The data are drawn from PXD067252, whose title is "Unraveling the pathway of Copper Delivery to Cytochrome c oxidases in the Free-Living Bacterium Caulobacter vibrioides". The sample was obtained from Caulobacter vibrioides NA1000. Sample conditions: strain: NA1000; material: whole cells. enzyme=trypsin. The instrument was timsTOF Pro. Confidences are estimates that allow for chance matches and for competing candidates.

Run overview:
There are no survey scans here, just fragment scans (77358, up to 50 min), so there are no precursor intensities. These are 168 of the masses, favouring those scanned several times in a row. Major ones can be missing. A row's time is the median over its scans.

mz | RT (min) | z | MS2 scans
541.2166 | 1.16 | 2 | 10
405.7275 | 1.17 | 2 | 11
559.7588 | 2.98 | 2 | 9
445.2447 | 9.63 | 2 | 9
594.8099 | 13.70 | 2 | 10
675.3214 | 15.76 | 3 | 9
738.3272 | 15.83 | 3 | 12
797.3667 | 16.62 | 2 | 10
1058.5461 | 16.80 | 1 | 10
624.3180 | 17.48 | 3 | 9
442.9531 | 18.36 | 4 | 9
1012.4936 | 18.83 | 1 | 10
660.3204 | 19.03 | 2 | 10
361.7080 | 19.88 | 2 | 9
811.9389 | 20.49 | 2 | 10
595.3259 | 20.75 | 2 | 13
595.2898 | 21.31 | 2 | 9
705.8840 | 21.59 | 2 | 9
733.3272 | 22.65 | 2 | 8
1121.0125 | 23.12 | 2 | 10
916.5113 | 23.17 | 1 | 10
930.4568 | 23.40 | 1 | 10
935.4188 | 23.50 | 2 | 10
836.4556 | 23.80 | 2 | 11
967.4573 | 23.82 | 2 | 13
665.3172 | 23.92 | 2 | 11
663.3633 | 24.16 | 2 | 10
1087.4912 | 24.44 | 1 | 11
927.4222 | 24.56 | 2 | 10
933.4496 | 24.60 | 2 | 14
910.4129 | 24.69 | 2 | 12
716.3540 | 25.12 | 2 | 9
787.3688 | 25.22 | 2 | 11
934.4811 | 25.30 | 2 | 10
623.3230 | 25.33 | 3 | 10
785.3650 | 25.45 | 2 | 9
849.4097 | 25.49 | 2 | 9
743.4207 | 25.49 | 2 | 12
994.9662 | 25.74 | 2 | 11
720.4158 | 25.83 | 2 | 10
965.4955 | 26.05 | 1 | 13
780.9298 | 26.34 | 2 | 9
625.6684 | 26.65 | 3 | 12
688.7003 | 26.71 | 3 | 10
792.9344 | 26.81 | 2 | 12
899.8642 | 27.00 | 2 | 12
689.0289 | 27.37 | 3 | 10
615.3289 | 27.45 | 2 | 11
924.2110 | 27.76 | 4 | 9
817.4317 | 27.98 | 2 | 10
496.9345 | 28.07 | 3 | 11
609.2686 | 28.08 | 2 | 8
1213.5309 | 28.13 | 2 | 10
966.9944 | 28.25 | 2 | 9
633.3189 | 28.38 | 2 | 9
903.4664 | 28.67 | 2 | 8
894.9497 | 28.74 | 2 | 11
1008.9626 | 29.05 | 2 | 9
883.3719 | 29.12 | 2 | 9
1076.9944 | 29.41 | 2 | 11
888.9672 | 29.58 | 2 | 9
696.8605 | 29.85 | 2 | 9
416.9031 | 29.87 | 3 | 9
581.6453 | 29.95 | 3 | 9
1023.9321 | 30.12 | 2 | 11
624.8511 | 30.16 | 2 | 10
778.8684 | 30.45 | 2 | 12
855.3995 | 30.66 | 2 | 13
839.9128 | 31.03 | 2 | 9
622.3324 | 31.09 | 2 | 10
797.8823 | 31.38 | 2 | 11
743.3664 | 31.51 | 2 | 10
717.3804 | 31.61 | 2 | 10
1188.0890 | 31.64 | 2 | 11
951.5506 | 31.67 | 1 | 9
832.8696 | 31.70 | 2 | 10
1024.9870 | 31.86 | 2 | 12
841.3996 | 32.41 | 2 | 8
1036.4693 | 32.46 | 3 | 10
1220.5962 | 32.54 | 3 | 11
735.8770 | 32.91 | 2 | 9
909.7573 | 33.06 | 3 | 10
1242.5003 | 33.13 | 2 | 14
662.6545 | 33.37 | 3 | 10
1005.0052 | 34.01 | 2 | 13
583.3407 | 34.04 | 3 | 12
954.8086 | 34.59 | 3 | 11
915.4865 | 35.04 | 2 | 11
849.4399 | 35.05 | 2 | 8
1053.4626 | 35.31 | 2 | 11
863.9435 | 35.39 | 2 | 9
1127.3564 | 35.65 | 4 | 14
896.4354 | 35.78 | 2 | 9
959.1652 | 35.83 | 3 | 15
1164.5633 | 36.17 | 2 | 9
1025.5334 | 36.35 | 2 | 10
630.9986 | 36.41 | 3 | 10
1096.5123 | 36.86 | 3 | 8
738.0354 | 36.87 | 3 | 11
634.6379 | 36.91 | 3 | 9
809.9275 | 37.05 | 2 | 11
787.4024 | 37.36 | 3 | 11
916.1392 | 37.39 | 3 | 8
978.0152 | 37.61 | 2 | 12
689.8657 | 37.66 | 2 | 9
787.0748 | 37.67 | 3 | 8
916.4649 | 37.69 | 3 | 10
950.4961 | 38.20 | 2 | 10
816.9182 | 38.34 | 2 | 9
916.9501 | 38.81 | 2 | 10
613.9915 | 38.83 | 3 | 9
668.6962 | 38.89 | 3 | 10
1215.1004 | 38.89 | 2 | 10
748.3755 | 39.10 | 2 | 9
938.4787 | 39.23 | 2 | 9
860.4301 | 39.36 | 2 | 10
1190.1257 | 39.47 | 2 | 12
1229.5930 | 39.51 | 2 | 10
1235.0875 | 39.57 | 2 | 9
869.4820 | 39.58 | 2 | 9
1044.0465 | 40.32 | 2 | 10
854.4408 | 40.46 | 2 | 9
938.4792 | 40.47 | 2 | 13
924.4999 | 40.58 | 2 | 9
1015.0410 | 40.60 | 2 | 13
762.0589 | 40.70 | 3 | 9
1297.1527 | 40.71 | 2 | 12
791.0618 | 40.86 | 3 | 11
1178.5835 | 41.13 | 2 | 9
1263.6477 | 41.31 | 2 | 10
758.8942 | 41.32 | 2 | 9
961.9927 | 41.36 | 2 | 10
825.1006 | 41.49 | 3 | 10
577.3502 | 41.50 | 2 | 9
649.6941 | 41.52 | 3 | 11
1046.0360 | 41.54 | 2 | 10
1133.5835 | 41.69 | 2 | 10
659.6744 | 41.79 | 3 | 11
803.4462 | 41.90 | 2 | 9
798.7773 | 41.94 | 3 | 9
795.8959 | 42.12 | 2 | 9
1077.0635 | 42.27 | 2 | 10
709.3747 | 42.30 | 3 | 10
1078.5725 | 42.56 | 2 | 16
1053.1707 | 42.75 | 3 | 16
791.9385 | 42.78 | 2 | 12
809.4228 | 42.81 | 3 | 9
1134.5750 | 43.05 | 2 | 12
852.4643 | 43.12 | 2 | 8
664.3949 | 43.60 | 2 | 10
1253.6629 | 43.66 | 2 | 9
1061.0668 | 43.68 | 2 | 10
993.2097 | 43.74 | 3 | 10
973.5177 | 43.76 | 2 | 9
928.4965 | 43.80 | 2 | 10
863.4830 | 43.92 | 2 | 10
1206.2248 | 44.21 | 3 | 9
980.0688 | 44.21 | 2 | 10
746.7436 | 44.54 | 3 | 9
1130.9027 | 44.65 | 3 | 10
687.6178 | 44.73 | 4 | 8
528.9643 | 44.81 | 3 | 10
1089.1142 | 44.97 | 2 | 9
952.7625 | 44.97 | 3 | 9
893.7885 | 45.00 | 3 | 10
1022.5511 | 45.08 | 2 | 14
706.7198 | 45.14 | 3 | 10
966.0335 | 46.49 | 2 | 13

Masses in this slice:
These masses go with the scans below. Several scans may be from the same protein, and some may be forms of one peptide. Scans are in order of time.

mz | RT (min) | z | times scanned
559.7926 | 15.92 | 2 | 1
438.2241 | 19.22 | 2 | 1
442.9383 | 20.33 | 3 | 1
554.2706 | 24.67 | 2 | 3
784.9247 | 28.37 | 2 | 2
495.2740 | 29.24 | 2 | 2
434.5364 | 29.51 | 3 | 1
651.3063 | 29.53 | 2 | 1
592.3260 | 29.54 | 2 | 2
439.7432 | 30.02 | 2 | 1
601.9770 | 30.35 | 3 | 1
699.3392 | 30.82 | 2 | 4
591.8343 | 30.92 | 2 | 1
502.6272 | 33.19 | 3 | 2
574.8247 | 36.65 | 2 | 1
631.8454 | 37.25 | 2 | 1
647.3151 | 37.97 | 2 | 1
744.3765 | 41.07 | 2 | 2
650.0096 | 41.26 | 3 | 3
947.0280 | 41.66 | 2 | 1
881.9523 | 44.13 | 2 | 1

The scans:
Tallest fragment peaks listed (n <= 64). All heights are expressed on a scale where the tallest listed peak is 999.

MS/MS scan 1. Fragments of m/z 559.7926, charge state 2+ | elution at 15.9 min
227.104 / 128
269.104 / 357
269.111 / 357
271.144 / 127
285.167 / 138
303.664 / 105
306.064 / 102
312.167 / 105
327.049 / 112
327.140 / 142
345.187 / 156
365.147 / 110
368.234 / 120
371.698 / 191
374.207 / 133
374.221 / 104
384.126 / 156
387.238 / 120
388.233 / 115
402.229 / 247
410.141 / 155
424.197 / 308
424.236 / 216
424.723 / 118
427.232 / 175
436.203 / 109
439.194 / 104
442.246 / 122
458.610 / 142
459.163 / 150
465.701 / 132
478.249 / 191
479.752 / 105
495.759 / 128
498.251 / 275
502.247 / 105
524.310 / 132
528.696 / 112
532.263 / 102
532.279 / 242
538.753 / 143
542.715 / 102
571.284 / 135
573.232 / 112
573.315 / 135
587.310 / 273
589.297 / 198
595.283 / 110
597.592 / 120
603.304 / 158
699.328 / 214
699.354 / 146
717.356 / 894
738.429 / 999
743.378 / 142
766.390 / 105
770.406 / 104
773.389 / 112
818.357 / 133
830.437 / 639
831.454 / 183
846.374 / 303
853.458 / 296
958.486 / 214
Proposed sequence: SGKTSAGQLQAA
Probability: 99%
Runners-up: nothing close
Peak assignments:
* 374.21 = b4
* 402.23 = y4
* 427.23 = internal-GQLQ
* 479.75 = b10^2+
* 532.28 = b6
* 571.28 = b7-18
* 587.31 = y6
* 589.30 = b7
* 699.35 = b8-18
* 717.36 = b8
* 830.44 = b9
* 958.49 = b10

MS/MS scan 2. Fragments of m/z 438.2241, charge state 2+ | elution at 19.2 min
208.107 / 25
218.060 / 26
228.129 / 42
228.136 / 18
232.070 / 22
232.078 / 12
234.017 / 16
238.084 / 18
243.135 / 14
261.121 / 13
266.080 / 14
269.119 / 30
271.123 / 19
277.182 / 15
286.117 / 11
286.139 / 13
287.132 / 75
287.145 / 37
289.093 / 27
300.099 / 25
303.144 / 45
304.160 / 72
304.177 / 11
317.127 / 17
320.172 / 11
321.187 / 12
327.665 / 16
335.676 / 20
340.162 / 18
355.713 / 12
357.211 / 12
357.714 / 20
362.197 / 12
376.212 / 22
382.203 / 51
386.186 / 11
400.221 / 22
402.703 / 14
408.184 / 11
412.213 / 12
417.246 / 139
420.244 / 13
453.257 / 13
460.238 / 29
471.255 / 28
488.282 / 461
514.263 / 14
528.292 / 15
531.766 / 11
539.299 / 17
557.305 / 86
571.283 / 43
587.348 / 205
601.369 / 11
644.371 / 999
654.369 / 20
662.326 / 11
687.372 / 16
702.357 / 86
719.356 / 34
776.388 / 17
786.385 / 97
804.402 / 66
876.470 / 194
Proposed sequence: AC[+57.0215]GVAIER
Probability: 99%
Runners-up: nothing close
Peak assignments:
* 218.06 = internal-C[+57.0215]G
* 228.14 = internal-GVA
* 232.08 = b2
* 243.14 = internal-IE
* 287.13 = y2-17
* 289.09 = b3
* 304.16 = y2
* 317.13 = internal-C[+57.0215]GV
* 400.22 = y3-17
* 402.70 = y7^2+
* 417.25 = y3
* 471.26 = y4-17
* 488.28 = y4
* 587.35 = y5
* 644.37 = y6
* 786.39 = y7-18
* 804.40 = y7

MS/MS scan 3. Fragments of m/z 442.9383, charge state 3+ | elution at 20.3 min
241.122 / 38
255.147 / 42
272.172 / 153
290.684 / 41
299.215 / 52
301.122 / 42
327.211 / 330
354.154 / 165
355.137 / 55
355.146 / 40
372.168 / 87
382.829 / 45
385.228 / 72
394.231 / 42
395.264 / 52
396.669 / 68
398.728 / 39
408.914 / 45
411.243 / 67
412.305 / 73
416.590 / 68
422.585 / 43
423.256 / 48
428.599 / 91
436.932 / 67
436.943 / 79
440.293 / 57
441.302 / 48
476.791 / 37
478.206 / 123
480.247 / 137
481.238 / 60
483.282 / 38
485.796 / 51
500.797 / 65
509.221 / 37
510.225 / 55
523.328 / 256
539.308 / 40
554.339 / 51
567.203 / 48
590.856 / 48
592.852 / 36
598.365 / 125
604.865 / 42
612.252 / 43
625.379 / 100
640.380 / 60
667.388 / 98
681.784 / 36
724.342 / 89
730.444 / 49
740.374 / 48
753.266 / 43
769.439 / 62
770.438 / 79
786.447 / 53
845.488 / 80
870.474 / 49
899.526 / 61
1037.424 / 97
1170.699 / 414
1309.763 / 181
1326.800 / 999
Proposed sequence: RAVITGSTLRPR
Probability: 99%
Runners-up: nothing close
Peak assignments:
* 255.15 = y2-17
* 272.17 = y2
* 290.68 = b6-18^2+
* 299.22 = a3
* 327.21 = b3
* 411.24 = y3-17
* 412.31 = a4
* 436.93 = precursor-18^3+
* 440.29 = b4
* 500.80 = y9^2+
* 523.33 = b5-18
* 598.37 = b6
* 625.38 = y5-17
* 667.39 = b7-18
* 769.44 = y7-17
* 786.45 = b8
* 870.47 = y8-17
* 899.53 = b9
* 1170.70 = y11
* 1326.80 = precursor

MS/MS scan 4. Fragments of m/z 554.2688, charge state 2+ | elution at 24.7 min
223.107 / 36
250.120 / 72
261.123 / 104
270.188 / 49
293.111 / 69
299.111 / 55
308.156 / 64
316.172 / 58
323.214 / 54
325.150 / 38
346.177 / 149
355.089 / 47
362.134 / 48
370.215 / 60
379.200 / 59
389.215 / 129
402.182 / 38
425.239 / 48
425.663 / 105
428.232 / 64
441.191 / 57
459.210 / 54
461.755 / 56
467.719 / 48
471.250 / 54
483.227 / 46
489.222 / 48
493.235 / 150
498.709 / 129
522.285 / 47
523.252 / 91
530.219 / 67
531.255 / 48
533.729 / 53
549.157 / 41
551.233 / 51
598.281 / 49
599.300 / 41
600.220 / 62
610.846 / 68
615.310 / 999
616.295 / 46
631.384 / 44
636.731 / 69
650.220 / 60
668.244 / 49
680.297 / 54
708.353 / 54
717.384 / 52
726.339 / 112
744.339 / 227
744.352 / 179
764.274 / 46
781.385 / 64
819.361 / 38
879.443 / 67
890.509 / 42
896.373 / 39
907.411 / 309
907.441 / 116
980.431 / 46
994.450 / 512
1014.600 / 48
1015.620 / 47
Proposed sequence: ISYEPEVDR
Probability: 99%
Runners-up: nothing close
Peak assignments:
* 293.11 = internal-YE
* 308.16 = y5^2+
* 346.18 = b3-18
* 389.22 = y3
* 493.24 = b4
* 598.28 = y5-17
* 615.31 = y5
* 726.34 = y6-18
* 744.35 = y6
* 907.41 = y7
* 994.45 = y8

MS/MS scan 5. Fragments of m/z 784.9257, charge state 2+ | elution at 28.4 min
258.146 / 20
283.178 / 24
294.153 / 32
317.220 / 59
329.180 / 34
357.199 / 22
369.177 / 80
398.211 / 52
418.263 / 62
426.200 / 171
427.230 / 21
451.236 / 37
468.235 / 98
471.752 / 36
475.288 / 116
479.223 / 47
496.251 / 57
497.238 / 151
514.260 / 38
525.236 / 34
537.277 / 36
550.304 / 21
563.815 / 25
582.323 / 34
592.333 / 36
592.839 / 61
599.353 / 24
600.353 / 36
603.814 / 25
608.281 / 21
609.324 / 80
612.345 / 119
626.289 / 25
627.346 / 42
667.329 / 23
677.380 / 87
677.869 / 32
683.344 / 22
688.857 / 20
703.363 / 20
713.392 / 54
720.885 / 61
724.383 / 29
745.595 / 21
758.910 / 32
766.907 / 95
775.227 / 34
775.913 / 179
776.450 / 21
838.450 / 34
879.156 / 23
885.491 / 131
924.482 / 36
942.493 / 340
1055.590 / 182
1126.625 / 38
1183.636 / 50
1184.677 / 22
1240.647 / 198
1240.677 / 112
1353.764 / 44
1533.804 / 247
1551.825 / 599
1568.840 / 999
Proposed sequence: QSLGGALGTATHGTGIK
Probability: 99%
Runners-up: nothing close
Peak assignments:
* 258.15 = internal-SLG
* 317.22 = y3
* 329.18 = b3
* 369.18 = b4-17
* 418.26 = y4
* 426.20 = b5-17
* 471.75 = y10^2+
* 475.29 = y5
* 496.25 = b6-18
* 497.24 = b6-17
* 514.26 = b6
* 563.82 = y12^2+
* 592.33 = y13^2+
* 599.35 = a7
* 609.32 = b7-18
* 612.35 = y6
* 627.35 = b7
* 667.33 = b8-17
* 677.38 = y15^2+
* 703.36 = b16-17^2+
* 713.39 = y7
* 720.89 = y16^2+
* 775.91 = precursor-18^2+
* 838.45 = b10-18
* 885.49 = y9
* 924.48 = y10-18
* 942.49 = y10
* 1055.59 = y11
* 1126.63 = y12
* 1183.64 = y13
* 1240.68 = y14
* 1353.76 = y15
* 1568.84 = precursor

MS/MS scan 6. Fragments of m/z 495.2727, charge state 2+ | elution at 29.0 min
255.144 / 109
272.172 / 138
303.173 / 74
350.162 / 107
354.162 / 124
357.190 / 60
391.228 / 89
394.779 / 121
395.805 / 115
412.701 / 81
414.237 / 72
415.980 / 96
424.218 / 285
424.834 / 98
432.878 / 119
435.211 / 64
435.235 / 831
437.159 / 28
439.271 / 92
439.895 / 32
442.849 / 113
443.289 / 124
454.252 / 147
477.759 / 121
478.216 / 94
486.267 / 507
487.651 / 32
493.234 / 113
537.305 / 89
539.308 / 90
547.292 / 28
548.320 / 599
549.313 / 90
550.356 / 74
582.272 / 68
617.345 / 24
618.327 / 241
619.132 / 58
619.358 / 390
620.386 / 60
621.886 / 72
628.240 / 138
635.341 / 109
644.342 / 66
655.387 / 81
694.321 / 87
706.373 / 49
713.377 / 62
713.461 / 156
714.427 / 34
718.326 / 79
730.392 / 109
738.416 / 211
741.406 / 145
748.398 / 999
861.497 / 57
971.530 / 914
Proposed sequence: QLEAIYPR
Probability: 99%
Runners-up: nothing close
Peak assignments:
* 255.14 = y2-17
* 272.17 = y2
* 354.16 = b3-17
* 424.22 = b4-18
* 435.24 = y3
* 486.27 = precursor-18^2+
* 537.31 = b5-18
* 548.32 = y4
* 619.36 = y5
* 730.39 = y6-18
* 748.40 = y6

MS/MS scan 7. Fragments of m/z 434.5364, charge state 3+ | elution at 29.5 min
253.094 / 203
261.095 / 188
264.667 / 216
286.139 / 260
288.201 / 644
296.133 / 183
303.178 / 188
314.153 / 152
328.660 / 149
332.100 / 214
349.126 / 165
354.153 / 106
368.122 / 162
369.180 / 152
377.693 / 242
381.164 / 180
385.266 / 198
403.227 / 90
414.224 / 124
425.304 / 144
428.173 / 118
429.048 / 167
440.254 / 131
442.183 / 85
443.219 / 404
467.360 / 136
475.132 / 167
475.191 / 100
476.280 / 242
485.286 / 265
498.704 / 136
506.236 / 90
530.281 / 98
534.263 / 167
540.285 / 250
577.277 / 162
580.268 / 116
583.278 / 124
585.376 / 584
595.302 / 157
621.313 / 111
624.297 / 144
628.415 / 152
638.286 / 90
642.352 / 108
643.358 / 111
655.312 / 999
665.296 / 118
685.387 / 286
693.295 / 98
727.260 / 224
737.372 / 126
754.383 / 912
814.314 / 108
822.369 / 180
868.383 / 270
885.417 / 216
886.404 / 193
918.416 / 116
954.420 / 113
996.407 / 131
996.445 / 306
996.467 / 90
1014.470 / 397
Proposed sequence: MGVEMVDHDLR
Probability: 99%
Runners-up: nothing close
Peak assignments:
* 286.14 = internal-GVE
* 288.20 = y2
* 369.18 = y6-17^2+
* 377.69 = y6^2+
* 403.23 = y3
* 443.22 = y7^2+
* 540.29 = y4
* 638.29 = y5-17
* 655.31 = y5
* 754.38 = y6
* 868.38 = y7-17
* 885.42 = y7
* 996.45 = y8-18
* 1014.47 = y8

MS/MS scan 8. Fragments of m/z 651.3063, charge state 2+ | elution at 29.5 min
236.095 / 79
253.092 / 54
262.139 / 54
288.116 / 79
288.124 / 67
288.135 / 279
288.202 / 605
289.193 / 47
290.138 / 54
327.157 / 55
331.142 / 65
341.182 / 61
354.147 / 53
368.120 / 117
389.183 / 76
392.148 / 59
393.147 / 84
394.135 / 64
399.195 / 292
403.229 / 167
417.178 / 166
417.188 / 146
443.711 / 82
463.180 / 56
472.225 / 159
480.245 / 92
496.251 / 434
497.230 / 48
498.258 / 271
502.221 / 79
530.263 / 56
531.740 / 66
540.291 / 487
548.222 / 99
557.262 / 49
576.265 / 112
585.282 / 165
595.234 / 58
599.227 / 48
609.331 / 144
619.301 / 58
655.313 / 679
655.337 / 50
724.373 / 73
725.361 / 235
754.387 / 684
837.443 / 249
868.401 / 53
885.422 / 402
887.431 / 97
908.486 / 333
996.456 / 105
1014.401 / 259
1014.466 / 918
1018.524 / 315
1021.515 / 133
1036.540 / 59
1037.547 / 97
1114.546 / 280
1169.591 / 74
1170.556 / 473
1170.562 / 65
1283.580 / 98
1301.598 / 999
Same neutral mass as scan 7, at another charge and at about the same time. Recurring here: scan 7's y2, y3, y4, y5, y6, y7 and y8.
Proposed sequence: MGVEMVDHDLR
Probability: 99%
Runners-up: nothing close
Peak assignments:
* 253.09 = internal-DH
* 288.14 = b3
* 288.20 = y2
* 368.12 = internal-DHD
* 389.18 = a4
* 403.23 = y3
* 417.18 = b4
* 540.29 = y4
* 548.22 = b5
* 557.26 = y9^2+
* 655.31 = y5
* 754.39 = y6
* 868.40 = y7-17
* 885.42 = y7
* 996.46 = y8-18
* 1014.40 = b9
* 1014.47 = y8
* 1170.56 = y10
* 1301.60 = precursor
Probably mixed in: MMQALDIPHDK [z=2] - y2 262.14, y3 399.20, y4 496.25, y5 609.33, y7 837.44, y8 908.49, y9 1036.54

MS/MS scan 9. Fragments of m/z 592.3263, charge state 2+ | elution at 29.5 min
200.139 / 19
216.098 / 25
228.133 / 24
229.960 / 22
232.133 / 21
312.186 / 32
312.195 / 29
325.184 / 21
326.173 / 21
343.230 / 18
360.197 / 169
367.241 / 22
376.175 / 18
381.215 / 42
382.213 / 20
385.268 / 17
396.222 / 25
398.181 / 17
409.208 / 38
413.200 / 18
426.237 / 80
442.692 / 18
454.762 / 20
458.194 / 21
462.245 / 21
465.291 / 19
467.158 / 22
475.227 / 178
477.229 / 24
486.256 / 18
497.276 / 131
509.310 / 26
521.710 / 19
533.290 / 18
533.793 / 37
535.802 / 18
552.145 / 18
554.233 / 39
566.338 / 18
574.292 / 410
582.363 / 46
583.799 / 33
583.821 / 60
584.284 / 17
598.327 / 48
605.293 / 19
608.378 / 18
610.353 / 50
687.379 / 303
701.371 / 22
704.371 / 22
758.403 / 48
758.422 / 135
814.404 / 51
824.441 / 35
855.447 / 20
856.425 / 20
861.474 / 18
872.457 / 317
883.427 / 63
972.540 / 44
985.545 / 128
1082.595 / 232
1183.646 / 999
Proposed sequence: TPINAIVN[+0.9840]GAGR
Probability: 99%
Runners-up: nothing close
Peak assignments:
* 200.14 = internal-IN-28
* 228.13 = internal-IN
* 312.20 = b3
* 360.20 = y4
* 396.22 = internal-PINA
* 409.21 = b4-17
* 426.24 = b4
* 458.19 = y5-17
* 475.23 = y5
* 497.28 = b5
* 509.31 = internal-PINAI
* 533.29 = y11-17^2+
* 574.29 = y6
* 582.36 = a6
* 583.82 = precursor-17^2+
* 608.38 = internal-PINAIV
* 610.35 = b6
* 687.38 = y7
* 758.42 = y8
* 824.44 = b8
* 855.45 = y9-17
* 872.46 = y9
* 985.55 = y10
* 1082.60 = y11
* 1183.65 = precursor

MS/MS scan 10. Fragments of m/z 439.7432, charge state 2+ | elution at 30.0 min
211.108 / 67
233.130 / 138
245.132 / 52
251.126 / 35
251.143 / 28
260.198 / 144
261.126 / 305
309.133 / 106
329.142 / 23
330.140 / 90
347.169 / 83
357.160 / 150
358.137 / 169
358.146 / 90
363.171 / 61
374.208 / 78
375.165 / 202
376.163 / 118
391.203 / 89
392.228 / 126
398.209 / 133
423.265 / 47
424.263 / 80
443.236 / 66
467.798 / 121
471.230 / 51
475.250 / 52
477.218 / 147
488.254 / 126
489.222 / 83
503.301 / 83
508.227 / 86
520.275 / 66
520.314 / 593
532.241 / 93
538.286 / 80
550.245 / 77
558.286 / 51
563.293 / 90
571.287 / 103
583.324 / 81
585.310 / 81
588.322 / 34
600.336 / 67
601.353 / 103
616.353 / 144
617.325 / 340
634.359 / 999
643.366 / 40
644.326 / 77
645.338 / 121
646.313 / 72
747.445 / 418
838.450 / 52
Proposed sequence: MLNPYLK
Probability: 99%
Runners-up: nothing close
Peak assignments:
* 245.13 = b2
* 260.20 = y2
* 374.21 = internal-PYL
* 375.17 = internal-NPY
* 423.27 = y3
* 488.25 = internal-LNPY
* 520.31 = y4
* 617.33 = y5-17
* 634.36 = y5
* 747.45 = y6

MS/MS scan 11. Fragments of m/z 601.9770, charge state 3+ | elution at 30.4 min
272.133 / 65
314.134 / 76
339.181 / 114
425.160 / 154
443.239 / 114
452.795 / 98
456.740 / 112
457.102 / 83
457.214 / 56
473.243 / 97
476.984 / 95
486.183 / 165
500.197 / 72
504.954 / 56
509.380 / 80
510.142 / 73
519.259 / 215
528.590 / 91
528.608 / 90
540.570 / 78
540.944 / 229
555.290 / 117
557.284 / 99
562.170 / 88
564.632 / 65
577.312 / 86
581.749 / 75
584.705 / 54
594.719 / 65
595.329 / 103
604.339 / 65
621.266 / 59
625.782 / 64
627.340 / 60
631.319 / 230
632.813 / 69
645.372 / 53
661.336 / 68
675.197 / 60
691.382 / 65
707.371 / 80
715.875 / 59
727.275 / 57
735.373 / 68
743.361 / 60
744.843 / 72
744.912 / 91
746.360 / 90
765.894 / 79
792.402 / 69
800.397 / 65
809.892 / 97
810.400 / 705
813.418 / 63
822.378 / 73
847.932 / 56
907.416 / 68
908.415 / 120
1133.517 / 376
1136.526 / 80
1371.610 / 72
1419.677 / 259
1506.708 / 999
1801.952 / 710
Proposed sequence: ALLSSAKPESSVDEGWK
Probability: 90%
Runners-up: nothing close
Peak assignments:
* 314.13 = internal-PES
* 519.26 = y4
* 577.31 = b12-17^2+
* 810.40 = y15^2+
* 907.42 = y8
* 1133.52 = y10
* 1419.68 = y13
* 1506.71 = y14

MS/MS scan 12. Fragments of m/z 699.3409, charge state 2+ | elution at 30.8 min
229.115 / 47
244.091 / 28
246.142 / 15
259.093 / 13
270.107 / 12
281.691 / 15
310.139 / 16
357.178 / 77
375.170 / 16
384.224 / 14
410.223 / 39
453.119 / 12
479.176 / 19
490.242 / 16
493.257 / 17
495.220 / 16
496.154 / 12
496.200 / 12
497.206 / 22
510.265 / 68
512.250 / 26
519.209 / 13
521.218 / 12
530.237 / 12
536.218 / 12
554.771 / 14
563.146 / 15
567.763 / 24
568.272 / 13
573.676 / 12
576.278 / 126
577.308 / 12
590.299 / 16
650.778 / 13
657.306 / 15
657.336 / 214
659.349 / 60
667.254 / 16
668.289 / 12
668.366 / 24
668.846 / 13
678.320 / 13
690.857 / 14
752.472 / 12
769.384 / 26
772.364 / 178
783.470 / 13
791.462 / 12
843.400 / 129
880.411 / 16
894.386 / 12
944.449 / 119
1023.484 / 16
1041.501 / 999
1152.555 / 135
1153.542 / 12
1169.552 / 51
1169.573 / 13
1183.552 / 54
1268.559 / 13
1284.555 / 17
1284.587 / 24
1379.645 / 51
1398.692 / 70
Proposed sequence: IDQPTADFTYAR
Probability: 99%
Runners-up: nothing close
Peak assignments:
* 229.12 = b2
* 244.09 = internal-DQ
* 357.18 = b3
* 510.27 = y4
* 512.25 = y9-18^2+
* 576.28 = y10-18^2+
* 657.34 = y5
* 772.36 = y6
* 843.40 = y7
* 944.45 = y8
* 1023.48 = y9-18
* 1041.50 = y9
* 1169.55 = y10
* 1284.59 = y11

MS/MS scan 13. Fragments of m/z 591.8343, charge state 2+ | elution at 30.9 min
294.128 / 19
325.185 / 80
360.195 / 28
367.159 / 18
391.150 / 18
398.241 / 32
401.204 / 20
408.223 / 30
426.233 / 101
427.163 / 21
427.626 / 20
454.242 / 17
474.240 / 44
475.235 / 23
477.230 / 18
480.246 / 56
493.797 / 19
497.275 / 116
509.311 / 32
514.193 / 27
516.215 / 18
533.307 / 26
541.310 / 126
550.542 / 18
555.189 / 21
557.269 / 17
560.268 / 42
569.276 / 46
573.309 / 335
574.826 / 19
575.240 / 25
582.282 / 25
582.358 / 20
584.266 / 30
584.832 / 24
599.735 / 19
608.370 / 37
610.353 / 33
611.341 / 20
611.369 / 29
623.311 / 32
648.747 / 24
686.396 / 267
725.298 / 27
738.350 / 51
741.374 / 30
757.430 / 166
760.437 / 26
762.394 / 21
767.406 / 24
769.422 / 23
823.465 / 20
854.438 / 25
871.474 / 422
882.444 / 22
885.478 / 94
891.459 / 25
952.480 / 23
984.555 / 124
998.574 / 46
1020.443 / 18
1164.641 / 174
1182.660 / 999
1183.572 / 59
Compared with scan 9, the neutral mass is about 0.98 Da lighter. The peaks in common include scan 9's b4, b5, b6 and y4. Moved by the same mass: that scan's b8 to 823.47, y5 to 474.24, y6 to 573.31, y7 to 686.40, y8 to 757.43.
Proposed sequence: TPINAIVNGAGR
Probability: 99%
Runners-up: nothing close
Peak assignments:
* 325.19 = internal-PIN
* 360.20 = y4
* 398.24 = a4
* 408.22 = b4-18
* 426.23 = b4
* 474.24 = y5
* 480.25 = b5-17
* 497.28 = b5
* 541.31 = y11^2+
* 573.31 = y6
* 582.36 = a6
* 610.35 = b6
* 686.40 = y7
* 757.43 = y8
* 823.47 = b8
* 854.44 = y9-17
* 871.47 = y9
* 984.56 = y10
* 1182.66 = precursor

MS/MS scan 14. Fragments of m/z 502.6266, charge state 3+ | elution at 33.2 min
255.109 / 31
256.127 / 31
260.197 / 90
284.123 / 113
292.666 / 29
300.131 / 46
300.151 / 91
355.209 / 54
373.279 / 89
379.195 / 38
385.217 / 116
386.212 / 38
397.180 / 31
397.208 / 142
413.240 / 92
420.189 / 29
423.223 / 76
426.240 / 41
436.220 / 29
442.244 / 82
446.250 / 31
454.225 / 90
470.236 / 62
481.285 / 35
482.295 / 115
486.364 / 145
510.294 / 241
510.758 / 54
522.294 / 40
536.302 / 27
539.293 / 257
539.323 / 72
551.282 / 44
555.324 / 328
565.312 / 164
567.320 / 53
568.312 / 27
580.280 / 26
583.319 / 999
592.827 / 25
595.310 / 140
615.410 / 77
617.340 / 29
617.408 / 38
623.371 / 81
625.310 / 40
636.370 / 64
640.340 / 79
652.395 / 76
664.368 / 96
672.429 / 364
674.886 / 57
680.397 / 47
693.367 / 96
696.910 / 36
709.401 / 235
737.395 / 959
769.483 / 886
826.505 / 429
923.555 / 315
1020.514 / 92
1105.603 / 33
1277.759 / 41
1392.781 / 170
Proposed sequence: LDRPTPGPGEILIK
Probability: 99%
Runners-up: nothing close
Peak assignments:
* 256.13 = internal-TPG
* 260.20 = y2
* 284.12 = internal-PGE
* 355.21 = internal-RPT
* 373.28 = y3
* 385.22 = b3
* 397.21 = internal-PGEI
* 413.24 = internal-GEIL
* 470.24 = internal-DRPT
* 486.36 = y4
* 510.29 = internal-PGEIL
* 510.76 = b10^2+
* 551.28 = internal-PGPGEI
* 555.32 = a5
* 565.31 = b5-18
* 583.32 = b5
* 615.41 = y5
* 672.43 = y6
* 709.40 = a7
* 737.40 = b7
* 769.48 = y7
* 826.51 = y8
* 923.56 = y9
* 1020.51 = b10
* 1277.76 = y12
* 1392.78 = y13

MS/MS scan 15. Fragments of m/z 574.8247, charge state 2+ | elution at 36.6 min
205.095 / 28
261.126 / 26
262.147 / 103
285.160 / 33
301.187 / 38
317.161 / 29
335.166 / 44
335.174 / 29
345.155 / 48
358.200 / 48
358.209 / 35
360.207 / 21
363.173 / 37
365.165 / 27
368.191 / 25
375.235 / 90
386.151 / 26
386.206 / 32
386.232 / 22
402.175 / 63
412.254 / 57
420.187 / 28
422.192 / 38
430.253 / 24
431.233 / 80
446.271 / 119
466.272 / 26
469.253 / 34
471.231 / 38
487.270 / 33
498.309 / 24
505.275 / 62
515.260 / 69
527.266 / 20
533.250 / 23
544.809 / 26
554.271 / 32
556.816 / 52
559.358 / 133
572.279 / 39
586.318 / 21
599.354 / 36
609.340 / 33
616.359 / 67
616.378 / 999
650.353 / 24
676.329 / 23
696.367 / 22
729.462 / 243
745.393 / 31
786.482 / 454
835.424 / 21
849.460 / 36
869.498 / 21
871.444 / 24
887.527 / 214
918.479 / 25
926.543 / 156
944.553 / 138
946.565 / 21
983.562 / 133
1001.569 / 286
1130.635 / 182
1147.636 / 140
Proposed sequence: FGGTGLGLAISR
Probability: 99%
Runners-up: nothing close
Peak assignments:
* 205.10 = b2
* 262.15 = y2
* 345.16 = b4-18
* 358.21 = y3-17
* 375.24 = y3
* 402.18 = b5-18
* 420.19 = b5
* 446.27 = y4
* 515.26 = b6-18
* 559.36 = y5
* 572.28 = b7-18
* 599.35 = y6-17
* 616.38 = y6
* 729.46 = y7
* 786.48 = y8
* 869.50 = b10-18
* 887.53 = y9
* 926.54 = y10-18
* 944.55 = y10
* 983.56 = y11-18
* 1001.57 = y11

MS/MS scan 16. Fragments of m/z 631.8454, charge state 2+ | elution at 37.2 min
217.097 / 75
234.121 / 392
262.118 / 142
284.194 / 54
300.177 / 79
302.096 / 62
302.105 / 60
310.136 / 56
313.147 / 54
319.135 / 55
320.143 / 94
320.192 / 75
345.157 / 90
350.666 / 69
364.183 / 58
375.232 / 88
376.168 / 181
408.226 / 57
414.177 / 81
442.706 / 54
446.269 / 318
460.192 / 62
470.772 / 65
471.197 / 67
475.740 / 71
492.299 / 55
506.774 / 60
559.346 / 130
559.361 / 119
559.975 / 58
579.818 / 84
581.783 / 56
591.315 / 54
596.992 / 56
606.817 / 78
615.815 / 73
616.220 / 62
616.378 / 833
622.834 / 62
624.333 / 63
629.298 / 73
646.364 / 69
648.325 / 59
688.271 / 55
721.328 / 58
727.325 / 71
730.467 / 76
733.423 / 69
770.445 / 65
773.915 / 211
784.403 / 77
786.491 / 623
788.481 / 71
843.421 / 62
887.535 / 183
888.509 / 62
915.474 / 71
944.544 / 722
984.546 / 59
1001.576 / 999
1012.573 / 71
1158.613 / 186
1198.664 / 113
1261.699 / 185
Compared with scan 15, this peptide measures about 114.04 Da heavier. Shared peaks include that scan's y3, y4, y5, y6, y8, y9, y10 and y11. Shifted by that mass: scan 15's b2 to 319.14 (b3 here).
Proposed sequence: NFGGTGLGLAISR
Probability: 99%
Runners-up: nothing close
Peak assignments:
* 234.12 = a2
* 262.12 = b2
* 300.18 = y6-17^2+
* 319.14 = b3
* 375.23 = y3
* 376.17 = b4
* 446.27 = y4
* 559.36 = y5
* 616.38 = y6
* 622.83 = precursor-18^2+
* 629.30 = b7-18
* 786.49 = y8
* 887.54 = y9
* 944.54 = y10
* 984.55 = y11-17
* 1001.58 = y11

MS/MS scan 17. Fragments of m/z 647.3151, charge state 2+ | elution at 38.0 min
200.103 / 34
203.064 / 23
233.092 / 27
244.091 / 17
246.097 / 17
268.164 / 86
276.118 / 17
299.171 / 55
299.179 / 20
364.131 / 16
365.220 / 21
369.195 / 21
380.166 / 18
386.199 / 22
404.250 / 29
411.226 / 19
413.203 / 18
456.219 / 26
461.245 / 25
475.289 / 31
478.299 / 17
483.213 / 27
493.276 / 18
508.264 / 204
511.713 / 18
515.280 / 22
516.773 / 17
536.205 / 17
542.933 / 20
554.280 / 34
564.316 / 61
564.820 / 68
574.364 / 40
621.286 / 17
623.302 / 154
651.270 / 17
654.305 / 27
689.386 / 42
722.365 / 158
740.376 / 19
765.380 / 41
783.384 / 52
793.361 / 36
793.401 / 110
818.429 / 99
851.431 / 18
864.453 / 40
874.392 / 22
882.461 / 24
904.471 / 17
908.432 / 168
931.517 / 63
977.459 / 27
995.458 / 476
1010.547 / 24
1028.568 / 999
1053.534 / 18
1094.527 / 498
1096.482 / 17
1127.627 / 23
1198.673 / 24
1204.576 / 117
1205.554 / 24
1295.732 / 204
Proposed sequence: AQVSDAVDFWR
Probability: 99%
Runners-up: nothing close
Peak assignments:
* 200.10 = b2
* 299.17 = b3
* 386.20 = b4
* 483.21 = b5-18
* 508.26 = y3
* 623.30 = y4
* 654.31 = b7-17
* 722.37 = y5
* 793.40 = y6
* 908.43 = y7
* 977.46 = y8-18
* 995.46 = y8
* 1094.53 = y9
* 1204.58 = y10-18
* 1205.55 = y10-17

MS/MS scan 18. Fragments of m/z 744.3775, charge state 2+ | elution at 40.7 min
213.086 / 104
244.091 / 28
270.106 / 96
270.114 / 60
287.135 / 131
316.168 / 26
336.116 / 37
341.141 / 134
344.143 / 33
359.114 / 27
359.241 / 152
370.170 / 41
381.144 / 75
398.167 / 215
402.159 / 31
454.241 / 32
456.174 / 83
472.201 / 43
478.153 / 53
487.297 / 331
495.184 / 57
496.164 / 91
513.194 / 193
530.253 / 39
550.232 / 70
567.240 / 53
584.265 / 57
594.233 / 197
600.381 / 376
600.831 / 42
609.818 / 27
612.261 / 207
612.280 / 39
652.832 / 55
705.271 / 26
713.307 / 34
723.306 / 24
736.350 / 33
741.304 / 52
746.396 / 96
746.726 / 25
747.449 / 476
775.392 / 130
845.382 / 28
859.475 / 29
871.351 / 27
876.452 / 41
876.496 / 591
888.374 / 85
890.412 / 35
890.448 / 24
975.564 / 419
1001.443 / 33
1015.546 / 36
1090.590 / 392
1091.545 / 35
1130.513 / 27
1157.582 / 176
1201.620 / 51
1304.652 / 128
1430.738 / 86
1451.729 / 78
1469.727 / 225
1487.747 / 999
Proposed sequence: GPDQDVEFLQALR
Probability: 99%
Runners-up: nothing close
Peak assignments:
* 213.09 = internal-PD
* 244.09 = internal-DQ
* 270.11 = b3
* 344.14 = internal-DVE
* 359.24 = y3
* 370.17 = a4
* 381.14 = b4-17
* 398.17 = b4
* 456.17 = internal-PDQD
* 472.20 = internal-QDVE
* 487.30 = y4
* 495.18 = b5-18
* 496.16 = b5-17
* 513.19 = b5
* 584.27 = a6
* 600.38 = y5
* 612.26 = b6
* 713.31 = a7
* 741.30 = b7
* 747.45 = y6
* 859.48 = y7-17
* 871.35 = b8-17
* 876.50 = y7
* 888.37 = b8
* 975.56 = y8
* 1001.44 = b9
* 1090.59 = y9
* 1201.62 = y10-17
* 1430.74 = y12
* 1487.75 = precursor

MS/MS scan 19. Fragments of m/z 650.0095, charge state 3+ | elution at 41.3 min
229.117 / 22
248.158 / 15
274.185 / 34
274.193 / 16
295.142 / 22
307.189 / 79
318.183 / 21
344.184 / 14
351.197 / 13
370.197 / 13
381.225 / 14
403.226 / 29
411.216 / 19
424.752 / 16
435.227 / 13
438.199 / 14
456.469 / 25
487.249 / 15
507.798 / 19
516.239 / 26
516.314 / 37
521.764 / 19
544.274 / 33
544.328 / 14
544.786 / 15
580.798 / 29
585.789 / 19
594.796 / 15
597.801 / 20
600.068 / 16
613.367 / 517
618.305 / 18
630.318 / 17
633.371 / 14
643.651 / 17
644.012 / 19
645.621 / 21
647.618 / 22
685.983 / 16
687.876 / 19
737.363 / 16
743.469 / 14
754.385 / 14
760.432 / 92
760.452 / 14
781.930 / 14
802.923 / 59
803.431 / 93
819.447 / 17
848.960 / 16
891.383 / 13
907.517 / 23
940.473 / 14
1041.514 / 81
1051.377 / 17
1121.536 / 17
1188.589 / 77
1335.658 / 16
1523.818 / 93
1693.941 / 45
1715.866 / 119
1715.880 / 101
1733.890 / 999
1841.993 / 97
Proposed sequence: TIETERPDVFFPIEVR
Probability: 99%
Runners-up: nothing close
Peak assignments:
* 229.12 = internal-EV
* 274.19 = y2
* 295.14 = internal-FF
* 307.19 = y5^2+
* 344.18 = b3
* 403.23 = y3
* 516.24 = internal-ETER
* 516.31 = y4
* 585.79 = b10-18^2+
* 594.80 = b10^2+
* 613.37 = y5
* 644.01 = precursor-18^3+
* 687.88 = y11^2+
* 760.43 = y6
* 802.92 = y13^2+
* 803.43 = y13^2+ 13C
* 907.52 = y7
* 1041.51 = b9
* 1188.59 = b10
* 1335.66 = b11
* 1715.88 = y14-18
* 1733.89 = y14

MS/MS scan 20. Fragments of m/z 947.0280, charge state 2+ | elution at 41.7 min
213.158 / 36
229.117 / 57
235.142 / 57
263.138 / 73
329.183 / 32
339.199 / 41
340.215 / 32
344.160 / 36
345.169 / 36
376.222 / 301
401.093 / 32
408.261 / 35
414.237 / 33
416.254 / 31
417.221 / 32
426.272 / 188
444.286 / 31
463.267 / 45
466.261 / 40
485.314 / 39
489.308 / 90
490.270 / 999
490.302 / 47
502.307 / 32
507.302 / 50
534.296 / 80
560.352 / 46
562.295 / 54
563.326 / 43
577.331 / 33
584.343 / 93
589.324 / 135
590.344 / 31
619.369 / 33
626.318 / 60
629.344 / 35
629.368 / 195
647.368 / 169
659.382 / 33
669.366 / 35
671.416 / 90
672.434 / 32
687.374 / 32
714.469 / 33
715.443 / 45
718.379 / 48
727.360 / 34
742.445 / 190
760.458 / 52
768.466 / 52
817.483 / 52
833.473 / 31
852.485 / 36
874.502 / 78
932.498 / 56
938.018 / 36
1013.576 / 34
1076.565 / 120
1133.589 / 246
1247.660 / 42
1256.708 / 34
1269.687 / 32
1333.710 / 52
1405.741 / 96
Proposed sequence: IVYIASLGGSTLEVPVM[+15.9949]K
Probability: 99%
Runners-up: nothing close
Peak assignments:
* 213.16 = b2
* 229.12 = internal-EV
* 235.14 = internal-VY-28
* 263.14 = internal-VY
* 329.18 = internal-ASLG
* 344.16 = internal-PVM[+15.9949]
* 376.22 = b3
* 426.27 = y4-64
* 489.31 = b4
* 490.27 = y4
* 560.35 = b5
* 629.37 = b6-18
* 647.37 = b6
* 718.38 = y6
* 742.45 = b7-18
* 760.46 = b7
* 817.48 = b8
* 874.50 = b9
* 932.50 = y8
* 938.02 = precursor-18^2+
* 1076.57 = y10
* 1133.59 = y11
* 1333.71 = y13

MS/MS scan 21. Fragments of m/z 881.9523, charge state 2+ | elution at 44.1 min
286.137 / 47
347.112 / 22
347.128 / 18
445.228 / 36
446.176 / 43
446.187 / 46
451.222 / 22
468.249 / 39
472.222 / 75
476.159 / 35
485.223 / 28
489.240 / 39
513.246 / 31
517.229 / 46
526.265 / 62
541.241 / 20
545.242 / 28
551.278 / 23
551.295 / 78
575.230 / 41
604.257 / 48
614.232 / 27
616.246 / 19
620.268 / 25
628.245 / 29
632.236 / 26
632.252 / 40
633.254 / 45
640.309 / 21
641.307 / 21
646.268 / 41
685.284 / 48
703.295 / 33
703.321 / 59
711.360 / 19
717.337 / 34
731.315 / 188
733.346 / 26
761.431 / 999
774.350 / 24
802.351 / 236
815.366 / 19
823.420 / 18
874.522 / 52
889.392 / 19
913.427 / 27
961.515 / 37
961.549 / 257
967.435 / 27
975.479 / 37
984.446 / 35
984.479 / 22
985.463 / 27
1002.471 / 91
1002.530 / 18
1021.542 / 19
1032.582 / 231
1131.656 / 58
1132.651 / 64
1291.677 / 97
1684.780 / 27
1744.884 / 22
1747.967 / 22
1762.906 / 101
Proposed sequence: GVEWC[+57.0215]VASIPLGGYVR
Probability: 50%
Runners-up: GVEWC[+57.0215]VASLPLGGYVR (50%)
The sequence fits with Ile and with Leu.
Peak assignments for the leading candidate:
* 286.14 = b3
* 446.19 = internal-WC[+57.0215]V
* 472.22 = b4
* 476.16 = internal-EWC[+57.0215]
* 551.30 = y5
* 575.23 = internal-VEWC[+57.0215]
* 604.26 = a5
* 614.23 = b5-18
* 632.25 = b5
* 703.32 = a6
* 731.32 = b6
* 761.43 = y7
* 802.35 = b7
* 874.52 = y8
* 889.39 = b8
* 961.55 = y9
* 984.45 = b9-18
* 1002.47 = b9
* 1032.58 = y10
* 1131.66 = y11
* 1132.65 = y11 13C
* 1291.68 = y12
* 1762.91 = precursor

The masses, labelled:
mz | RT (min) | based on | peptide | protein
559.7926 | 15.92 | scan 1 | SGKTSAGQLQAA | cspA
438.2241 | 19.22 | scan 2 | AC[+57.0215]GVAIER | mmpA
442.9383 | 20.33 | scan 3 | RAVITGSTLRPR | NAD(P)H quinone oxidoreductase, PIG3 family (A0A0H3CBI0)
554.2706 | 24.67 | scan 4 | ISYEPEVDR | cspA
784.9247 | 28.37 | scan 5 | QSLGGALGTATHGTGIK | FAD-linked oxidoreductase (A0A0H3C651)
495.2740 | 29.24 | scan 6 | QLEAIYPR | FAD-linked oxidoreductase (A0A0H3C651)
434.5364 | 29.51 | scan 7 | MGVEMVDHDLR | histidine kinase (A0A0H3C7D7)
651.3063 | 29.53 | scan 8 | MGVEMVDHDLR | histidine kinase (A0A0H3C7D7)
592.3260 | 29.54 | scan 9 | TPINAIVN[+0.9840]GAGR | histidine kinase (A0A0H3C7D7)
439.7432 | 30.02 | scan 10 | MLNPYLK | FAD-linked oxidoreductase (A0A0H3C651)
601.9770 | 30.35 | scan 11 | ALLSSAKPESSVDEGWK | FAD-linked oxidoreductase (A0A0H3C651)
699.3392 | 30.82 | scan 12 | IDQPTADFTYAR | DUF72 domain-containing protein (A0A0H3CBQ6)
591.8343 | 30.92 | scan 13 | TPINAIVNGAGR | histidine kinase (A0A0H3C7D7)
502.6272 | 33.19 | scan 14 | LDRPTPGPGEILIK | NAD(P)H quinone oxidoreductase, PIG3 family (A0A0H3CBI0)
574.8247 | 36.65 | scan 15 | FGGTGLGLAISR | histidine kinase (A0A0H3C7D7)
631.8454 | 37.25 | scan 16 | NFGGTGLGLAISR | histidine kinase (A0A0H3C7D7)
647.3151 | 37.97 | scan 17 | AQVSDAVDFWR | histidine kinase (A0A0H3C7D7)
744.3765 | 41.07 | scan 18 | GPDQDVEFLQALR | FAD-linked oxidoreductase (A0A0H3C651)
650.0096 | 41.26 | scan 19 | TIETERPDVFFPIEVR | FAD-linked oxidoreductase (A0A0H3C651)
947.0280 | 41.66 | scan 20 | IVYIASLGGSTLEVPVM[+15.9949]K | NAD(P)H quinone oxidoreductase, PIG3 family (A0A0H3CBI0)
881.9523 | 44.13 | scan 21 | GVEWC[+57.0215]VASIPLGGYVR (I or L uncertain) | mmpA

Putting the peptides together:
- Scans 1 and 4: 2 peptides of Cold shock protein CspA (cspA, A0A0H3CB60). These scans cover residues 48-56 and 58-69 of its 69 residues.
- Scans 2 and 21: 2 peptides of Metalloprotease MmpA (mmpA, Q9A710). These scans cover residues 32-39 and 56-71 of its 398 residues.
- Scans 3, 14 and 20: 3 peptides of NAD(P)H quinone oxidoreductase, PIG3 family (CCNA_03402, A0A0H3CBI0). These scans cover residues 25-38, 233-250 and 255-266 of its 324 residues.
- Scans 5, 6, 10, 11, 18 and 19: 6 peptides of FAD-linked oxidoreductase (CCNA_01277, A0A0H3C651). These scans cover residues 151-167, 278-290, 309-325, 357-372, 432-439 and 456-462 of its 468 residues.
- Scans 7, 8, 9, 13, 15, 16 and 17: 5 peptides of histidine kinase (CCNA_01777, A0A0H3C7D7). These scans cover residues 217-228, 262-283 and 379-391 of its 560 residues.